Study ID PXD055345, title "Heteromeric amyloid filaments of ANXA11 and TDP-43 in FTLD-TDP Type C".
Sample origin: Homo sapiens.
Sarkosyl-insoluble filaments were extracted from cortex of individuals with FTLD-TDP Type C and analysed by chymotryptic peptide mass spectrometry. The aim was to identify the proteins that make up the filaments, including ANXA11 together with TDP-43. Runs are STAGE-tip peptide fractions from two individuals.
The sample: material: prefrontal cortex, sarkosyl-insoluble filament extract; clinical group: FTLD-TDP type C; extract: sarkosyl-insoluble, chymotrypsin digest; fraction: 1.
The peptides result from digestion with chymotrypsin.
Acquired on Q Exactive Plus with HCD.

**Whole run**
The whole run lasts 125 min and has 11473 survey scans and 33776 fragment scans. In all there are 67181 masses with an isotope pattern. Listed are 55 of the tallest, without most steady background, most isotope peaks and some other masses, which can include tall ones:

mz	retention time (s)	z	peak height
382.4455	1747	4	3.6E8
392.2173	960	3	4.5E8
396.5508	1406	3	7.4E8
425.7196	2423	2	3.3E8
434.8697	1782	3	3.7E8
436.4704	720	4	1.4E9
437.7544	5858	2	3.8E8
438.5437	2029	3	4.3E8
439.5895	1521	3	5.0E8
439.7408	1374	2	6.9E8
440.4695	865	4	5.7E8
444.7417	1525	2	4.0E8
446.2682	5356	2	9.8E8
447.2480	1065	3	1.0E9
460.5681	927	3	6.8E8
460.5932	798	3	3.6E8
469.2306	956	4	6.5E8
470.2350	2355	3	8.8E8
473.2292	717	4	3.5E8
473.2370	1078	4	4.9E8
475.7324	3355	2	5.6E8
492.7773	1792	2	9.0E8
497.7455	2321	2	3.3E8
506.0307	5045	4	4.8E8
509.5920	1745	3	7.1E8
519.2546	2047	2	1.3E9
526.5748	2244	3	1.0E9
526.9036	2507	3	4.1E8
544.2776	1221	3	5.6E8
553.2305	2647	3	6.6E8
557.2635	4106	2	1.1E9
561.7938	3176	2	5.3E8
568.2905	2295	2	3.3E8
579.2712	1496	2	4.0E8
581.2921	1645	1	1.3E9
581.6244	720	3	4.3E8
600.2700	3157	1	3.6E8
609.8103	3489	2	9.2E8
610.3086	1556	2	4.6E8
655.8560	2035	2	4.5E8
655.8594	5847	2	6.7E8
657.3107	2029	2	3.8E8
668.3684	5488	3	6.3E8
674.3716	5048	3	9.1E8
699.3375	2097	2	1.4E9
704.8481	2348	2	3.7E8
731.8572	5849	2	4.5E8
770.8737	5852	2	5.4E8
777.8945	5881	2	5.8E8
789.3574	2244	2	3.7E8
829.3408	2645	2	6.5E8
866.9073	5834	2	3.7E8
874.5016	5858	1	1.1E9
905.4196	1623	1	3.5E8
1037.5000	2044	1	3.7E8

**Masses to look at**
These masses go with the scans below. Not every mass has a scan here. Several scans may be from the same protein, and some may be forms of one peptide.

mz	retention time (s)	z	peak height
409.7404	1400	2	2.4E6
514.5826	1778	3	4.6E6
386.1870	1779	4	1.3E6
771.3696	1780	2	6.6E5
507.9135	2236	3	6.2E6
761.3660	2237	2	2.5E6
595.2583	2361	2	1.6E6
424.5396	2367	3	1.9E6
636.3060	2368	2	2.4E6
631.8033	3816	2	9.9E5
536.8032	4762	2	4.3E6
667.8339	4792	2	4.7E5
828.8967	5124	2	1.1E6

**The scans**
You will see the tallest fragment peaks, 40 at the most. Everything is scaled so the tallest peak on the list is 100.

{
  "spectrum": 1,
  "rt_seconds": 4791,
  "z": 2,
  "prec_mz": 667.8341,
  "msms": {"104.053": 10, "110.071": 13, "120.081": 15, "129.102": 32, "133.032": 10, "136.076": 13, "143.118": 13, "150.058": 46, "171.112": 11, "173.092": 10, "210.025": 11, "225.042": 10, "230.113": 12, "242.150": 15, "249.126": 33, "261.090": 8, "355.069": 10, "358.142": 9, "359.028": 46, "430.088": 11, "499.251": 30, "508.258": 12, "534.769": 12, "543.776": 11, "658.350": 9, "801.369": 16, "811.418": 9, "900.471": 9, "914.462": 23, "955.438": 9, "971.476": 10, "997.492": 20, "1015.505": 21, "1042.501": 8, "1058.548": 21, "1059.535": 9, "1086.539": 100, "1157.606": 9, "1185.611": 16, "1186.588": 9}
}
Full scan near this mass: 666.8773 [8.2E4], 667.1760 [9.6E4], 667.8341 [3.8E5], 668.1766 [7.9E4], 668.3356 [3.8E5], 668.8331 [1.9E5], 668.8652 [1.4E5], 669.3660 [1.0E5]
Candidate sequences:
1. ADLSREELTAVM: fairly high, 90%
Matched peaks:
104.053	immonium M
143.118	AV-CO internal
150.058	y1
171.112	AV internal
173.092	TA internal
249.126	y2
499.251	b9-H2O^2+
508.258	b9^2+
534.769	b10-H2O^2+
543.776	b10^2+
801.369	b7
914.462	b8
997.492	b9-H2O
1015.505	b9
1058.548	a10
1086.539	b10
1185.611	b11

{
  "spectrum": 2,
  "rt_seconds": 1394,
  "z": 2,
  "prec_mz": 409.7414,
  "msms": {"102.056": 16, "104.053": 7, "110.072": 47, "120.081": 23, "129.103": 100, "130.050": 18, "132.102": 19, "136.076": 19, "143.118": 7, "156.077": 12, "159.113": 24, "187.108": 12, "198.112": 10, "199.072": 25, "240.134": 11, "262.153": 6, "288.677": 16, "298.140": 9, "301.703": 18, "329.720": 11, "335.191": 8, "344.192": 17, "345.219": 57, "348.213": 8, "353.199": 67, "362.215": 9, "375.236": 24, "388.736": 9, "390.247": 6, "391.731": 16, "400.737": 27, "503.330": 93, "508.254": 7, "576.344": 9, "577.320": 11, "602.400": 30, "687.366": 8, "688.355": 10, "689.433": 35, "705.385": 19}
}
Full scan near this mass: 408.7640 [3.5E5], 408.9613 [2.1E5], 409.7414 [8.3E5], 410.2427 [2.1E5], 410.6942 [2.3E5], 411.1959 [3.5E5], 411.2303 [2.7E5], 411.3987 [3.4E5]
Candidate sequences:
1. [+42.0106]-SSVKRSL: high, 99%
Matched peaks:
102.056	a1
130.050	b1
132.102	y1
159.113	SV-CO internal
187.108	SV internal
199.072	b2-H2O
298.140	b3-H2O
301.703	y5^2+
335.191	b6-H2O^2+
344.192	b6^2+
345.219	y6^2+
375.236	y3
400.737	prec-H2O^2+
503.330	y4
602.400	y5
689.433	y6

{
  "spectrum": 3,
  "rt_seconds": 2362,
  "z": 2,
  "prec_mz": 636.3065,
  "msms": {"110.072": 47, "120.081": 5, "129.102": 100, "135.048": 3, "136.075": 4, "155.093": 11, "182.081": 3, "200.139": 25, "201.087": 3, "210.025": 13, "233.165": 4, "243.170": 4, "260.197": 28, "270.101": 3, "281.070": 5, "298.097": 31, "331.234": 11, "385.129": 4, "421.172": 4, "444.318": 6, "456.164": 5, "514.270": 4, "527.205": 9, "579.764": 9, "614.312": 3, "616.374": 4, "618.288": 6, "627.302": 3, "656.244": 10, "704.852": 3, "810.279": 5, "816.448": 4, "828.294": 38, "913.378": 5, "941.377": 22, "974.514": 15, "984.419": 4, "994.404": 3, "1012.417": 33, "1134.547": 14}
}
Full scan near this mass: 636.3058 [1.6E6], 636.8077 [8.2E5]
Candidate sequences:
1. HC[+57.0215]SAAEGDIAKL: high, 99%
Matched peaks:
110.072	immonium H
200.139	AK internal
201.087	AE internal
243.170	y2-NH3
260.197	y2
270.101	a2
298.097	b2
331.234	y3
385.129	b3
444.318	y4
456.164	b4
527.205	b5
627.302	prec-H2O^2+
656.244	b6
810.279	b8-H2O
816.448	y8
828.294	b8
913.378	a9
941.377	b9
974.514	y10
984.419	a10
994.404	b10-H2O
1012.417	b10
1134.547	y11

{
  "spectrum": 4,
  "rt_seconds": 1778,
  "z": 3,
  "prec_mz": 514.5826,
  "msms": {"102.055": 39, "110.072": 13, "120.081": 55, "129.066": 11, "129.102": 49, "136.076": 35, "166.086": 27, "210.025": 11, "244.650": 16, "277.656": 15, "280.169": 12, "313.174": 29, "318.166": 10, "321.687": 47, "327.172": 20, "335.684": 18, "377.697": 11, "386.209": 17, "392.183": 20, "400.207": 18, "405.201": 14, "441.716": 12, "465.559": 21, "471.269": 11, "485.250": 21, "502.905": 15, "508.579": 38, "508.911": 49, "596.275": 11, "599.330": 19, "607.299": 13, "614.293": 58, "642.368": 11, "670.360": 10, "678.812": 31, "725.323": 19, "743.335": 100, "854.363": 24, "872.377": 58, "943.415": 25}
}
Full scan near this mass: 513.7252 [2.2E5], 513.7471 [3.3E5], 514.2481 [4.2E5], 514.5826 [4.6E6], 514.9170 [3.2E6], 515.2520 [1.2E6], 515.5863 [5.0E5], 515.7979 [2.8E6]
Candidate sequences:
1. GKREQAEEERYF: high, 99%
Matched peaks:
102.055	immonium E
120.081	immonium F
136.076	immonium Y
166.086	y1
327.172	b6-NH3^2+
335.684	b6^2+
400.207	b7^2+
471.269	b4
485.250	y3
508.579	prec-H2O^3+
508.911	prec-NH3^3+
599.330	b5
607.299	b10^2+
614.293	y4
642.368	a6
670.360	b6
678.812	y10^2+
725.323	y5-H2O
743.335	y5
854.363	y6-H2O
872.377	y6
943.415	y7

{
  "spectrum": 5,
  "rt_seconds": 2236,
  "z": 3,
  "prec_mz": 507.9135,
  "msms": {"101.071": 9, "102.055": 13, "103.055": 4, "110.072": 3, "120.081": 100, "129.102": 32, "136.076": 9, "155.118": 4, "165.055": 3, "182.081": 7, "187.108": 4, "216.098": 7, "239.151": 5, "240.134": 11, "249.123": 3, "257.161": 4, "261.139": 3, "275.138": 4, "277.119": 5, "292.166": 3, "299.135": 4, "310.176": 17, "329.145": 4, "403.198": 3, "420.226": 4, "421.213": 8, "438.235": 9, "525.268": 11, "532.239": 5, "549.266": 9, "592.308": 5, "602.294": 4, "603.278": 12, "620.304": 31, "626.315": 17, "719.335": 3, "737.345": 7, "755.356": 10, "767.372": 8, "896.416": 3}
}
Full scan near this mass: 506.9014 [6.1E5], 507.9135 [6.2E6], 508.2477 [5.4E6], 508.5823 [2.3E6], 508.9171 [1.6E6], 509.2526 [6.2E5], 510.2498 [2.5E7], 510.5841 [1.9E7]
Candidate sequences:
1. KYEQAFETSQKY: high, 99%
Matched peaks:
101.071	immonium Q
102.055	immonium E
120.081	immonium F
136.076	immonium Y
182.081	y1
216.098	SQ internal
249.123	FE-CO internal
257.161	QK internal
275.138	b4^2+
277.119	FE internal
292.166	b2
310.176	y2
329.145	EQA internal
403.198	b3-H2O
420.226	y3-H2O
421.213	b3
438.235	y3
525.268	y4
532.239	b4-NH3
549.266	b4
592.308	a5
602.294	b5-H2O
603.278	b5-NH3
620.304	b5
626.315	y5
737.345	y6-H2O
755.356	y6
767.372	b6
896.416	b7

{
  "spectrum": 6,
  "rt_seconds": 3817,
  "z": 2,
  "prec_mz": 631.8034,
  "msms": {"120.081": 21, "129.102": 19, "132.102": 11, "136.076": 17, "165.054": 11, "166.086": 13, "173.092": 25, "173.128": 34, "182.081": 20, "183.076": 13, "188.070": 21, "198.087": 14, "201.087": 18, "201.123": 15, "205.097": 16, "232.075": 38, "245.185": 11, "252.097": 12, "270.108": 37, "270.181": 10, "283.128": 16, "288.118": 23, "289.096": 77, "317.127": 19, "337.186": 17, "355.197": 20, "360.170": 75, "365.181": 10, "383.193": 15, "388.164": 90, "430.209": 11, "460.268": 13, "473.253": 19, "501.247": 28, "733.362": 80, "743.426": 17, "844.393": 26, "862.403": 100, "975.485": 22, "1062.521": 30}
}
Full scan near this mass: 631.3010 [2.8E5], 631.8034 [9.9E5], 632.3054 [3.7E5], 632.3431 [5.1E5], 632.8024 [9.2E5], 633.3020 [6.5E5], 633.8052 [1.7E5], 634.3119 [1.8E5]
Candidate sequences:
1. EASIETGDRVW: high, 99%
Matched peaks:
173.092	a2
183.076	b2-H2O
201.087	b2
205.097	y1
270.108	b3-H2O
288.118	b3
383.193	b4-H2O
460.268	y3
733.362	y6
844.393	y7-H2O
862.403	y7
975.485	y8
1062.521	y9

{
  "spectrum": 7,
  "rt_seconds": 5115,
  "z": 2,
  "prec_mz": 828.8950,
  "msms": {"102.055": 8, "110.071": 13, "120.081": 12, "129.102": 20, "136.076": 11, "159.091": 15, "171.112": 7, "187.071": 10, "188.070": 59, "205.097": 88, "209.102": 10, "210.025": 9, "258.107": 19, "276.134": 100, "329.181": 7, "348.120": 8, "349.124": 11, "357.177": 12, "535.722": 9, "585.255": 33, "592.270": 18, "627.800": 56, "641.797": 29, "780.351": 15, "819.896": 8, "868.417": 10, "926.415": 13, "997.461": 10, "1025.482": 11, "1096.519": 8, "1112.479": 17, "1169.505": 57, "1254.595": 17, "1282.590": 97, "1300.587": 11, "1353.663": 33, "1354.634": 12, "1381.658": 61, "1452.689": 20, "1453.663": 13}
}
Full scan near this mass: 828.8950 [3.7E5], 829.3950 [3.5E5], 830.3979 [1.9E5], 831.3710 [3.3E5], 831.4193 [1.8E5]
Candidate sequences:
1. AGEVPREEEDGLVAW: high, 99%
Matched peaks:
102.055	immonium E
159.091	immonium W
171.112	GL internal
187.071	GE internal
205.097	y1
258.107	b3
276.134	y2
329.181	a4
357.177	b4
585.255	b11^2+
641.797	b12^2+
819.896	prec-H2O^2+
868.417	b8
997.461	b9
1112.479	b10
1169.505	b11
1254.595	a12
1282.590	b12
1353.663	a13
1381.658	b13
1452.689	b14

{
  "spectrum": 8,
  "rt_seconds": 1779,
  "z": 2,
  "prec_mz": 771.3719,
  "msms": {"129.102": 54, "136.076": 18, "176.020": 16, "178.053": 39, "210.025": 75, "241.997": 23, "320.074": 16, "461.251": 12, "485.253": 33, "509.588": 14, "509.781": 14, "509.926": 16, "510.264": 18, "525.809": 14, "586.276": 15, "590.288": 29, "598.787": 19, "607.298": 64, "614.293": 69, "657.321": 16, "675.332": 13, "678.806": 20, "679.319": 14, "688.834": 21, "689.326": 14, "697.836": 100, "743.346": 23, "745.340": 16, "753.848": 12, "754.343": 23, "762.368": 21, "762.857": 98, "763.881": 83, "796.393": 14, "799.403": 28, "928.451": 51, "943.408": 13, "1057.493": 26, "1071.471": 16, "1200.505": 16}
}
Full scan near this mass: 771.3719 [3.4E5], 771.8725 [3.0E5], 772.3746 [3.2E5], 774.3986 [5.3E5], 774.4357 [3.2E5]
Same neutral mass as scan 4, at another charge and at about the same time. Shared peaks include scan 4's b10^2+, y3, y4, y5, y7 and y10^2+.
Candidate sequences:
1. GKREQAEEERYF: high, 99%
Matched peaks:
136.076	immonium Y
485.253	y3
598.787	b10-NH3^2+
607.298	b10^2+
614.293	y4
678.806	y10^2+
688.834	b11^2+
743.346	y5
762.368	prec-H2O^2+
762.857	prec-NH3^2+
799.403	b7
928.451	b8
943.408	y7
1057.493	b9
1071.471	y8
1200.505	y9

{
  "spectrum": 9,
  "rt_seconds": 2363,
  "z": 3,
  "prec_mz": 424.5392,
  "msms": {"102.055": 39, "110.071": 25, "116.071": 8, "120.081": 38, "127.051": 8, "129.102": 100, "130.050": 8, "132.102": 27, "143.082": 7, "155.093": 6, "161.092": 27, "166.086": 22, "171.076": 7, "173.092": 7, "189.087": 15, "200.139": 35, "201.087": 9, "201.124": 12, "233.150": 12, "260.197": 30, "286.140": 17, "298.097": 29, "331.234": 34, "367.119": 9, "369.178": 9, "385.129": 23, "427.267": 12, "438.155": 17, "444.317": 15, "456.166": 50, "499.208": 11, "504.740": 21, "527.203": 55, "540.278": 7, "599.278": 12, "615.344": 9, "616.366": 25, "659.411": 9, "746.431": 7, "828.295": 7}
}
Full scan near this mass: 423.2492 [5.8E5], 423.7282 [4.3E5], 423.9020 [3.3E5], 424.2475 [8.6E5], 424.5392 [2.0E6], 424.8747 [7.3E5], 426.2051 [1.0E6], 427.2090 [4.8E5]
The same neutral mass as scan 3, at another charge and at about the same time. Shared peaks include that scan's b2, b3, b4, b5, b8, y2, y3 and y4.
Candidate sequences:
1. HC[+57.0215]SAAEGDIAKL: high, 99%
Matched peaks:
102.055	immonium E
110.071	immonium H
132.102	y1
143.082	AA internal
173.092	AE-CO internal
200.139	AK internal
201.087	AE internal
260.197	y2
286.140	GDI internal
298.097	b2
331.234	y3
367.119	b3-H2O
385.129	b3
438.155	b4-H2O
444.317	y4
456.166	b4
499.208	a5
527.203	b5
616.366	y6
828.295	b8

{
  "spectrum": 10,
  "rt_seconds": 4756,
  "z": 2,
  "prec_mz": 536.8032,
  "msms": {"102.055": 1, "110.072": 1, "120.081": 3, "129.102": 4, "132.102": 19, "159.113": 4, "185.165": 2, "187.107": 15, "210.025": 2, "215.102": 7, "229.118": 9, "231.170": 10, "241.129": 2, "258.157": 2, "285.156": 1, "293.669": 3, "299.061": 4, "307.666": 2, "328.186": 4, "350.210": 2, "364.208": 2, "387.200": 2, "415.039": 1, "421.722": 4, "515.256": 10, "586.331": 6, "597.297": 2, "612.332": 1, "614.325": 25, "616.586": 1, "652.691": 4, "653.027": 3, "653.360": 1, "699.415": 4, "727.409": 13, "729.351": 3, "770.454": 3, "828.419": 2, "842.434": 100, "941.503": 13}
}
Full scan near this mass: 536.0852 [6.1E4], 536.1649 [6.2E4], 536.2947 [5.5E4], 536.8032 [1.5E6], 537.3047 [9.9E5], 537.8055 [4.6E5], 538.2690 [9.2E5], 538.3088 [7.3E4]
Candidate sequences:
1. TREQVLDVL: high, 99%
Matched peaks:
102.055	immonium E
132.102	y1
187.107	DV-CO internal
215.102	DV internal
229.118	LD internal
231.170	y2
241.129	b2-NH3
258.157	b2
307.666	b5^2+
328.186	y3-H2O
364.208	b6^2+
387.200	b3
421.722	b7^2+
515.256	b4
586.331	a5
597.297	b5-NH3
614.325	b5
699.415	a6
727.409	b6
842.434	b7
941.503	b8

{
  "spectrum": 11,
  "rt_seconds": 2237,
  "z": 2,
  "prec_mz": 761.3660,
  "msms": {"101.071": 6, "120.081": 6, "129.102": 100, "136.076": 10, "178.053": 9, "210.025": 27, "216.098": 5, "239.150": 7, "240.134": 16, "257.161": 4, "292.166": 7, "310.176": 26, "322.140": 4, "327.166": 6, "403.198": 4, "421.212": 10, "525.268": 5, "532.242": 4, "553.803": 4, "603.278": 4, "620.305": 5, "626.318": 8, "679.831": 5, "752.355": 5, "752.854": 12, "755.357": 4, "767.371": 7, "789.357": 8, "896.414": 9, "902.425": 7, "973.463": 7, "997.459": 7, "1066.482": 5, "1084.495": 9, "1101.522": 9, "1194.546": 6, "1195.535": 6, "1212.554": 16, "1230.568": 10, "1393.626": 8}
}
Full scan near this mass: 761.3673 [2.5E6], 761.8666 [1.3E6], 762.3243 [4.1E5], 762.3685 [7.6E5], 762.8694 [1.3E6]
The same neutral mass as scan 5, in a different charge state and at about the same time. Recurring here: that scan's b3, b5, b6, b7, y2, y4, y5 and y6.
Candidate sequences:
1. KYEQAFETSQKY: high, 99%
Matched peaks:
101.071	immonium Q
120.081	immonium F
136.076	immonium Y
216.098	SQ internal
257.161	QK internal
292.166	b2
310.176	y2
403.198	b3-H2O
421.212	b3
525.268	y4
532.242	b4-NH3
603.278	b5-NH3
620.305	b5
626.318	y5
752.355	prec-H2O^2+
752.854	prec-NH3^2+
755.357	y6
767.371	b6
896.414	b7
902.425	y7
973.463	y8
997.459	b8
1066.482	b9-H2O
1084.495	b9
1101.522	y9
1194.546	b10-H2O
1195.535	b10-NH3
1212.554	b10
1230.568	y10
1393.626	y11

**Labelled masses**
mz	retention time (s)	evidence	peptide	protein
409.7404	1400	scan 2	[+42.0106]-SSVKRSL	NUDT12
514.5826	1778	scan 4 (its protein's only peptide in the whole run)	GKREQAEEERYF	ATP5IF1 (rests on one peptide)
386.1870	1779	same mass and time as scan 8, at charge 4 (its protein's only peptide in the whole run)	GKREQAEEERYF	ATP5IF1 (rests on one peptide)
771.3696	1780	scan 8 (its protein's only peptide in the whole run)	GKREQAEEERYF	ATP5IF1 (rests on one peptide)
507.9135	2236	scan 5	KYEQAFETSQKY	YPEL4
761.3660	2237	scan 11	KYEQAFETSQKY	YPEL4
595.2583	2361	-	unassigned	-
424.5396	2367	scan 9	HC[+57.0215]SAAEGDIAKL	NUDT12
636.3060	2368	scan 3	HC[+57.0215]SAAEGDIAKL	NUDT12
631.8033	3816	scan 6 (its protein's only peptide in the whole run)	EASIETGDRVW	LAP3 (rests on one peptide)
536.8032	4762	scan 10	TREQVLDVL	NUDT12
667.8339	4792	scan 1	ADLSREELTAVM	AOC3 (or a close relative)
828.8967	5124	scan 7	AGEVPREEEDGLVAW	NUDT12

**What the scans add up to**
- Scans 2, 3, 7, 9 and 10: 4 peptides of NAD-capped RNA hydrolase NUDT12 (NUDT12, Q9BQG2). These scans cover residues 2-8, 17-28, 213-227 and 423-431 of its 462 residues.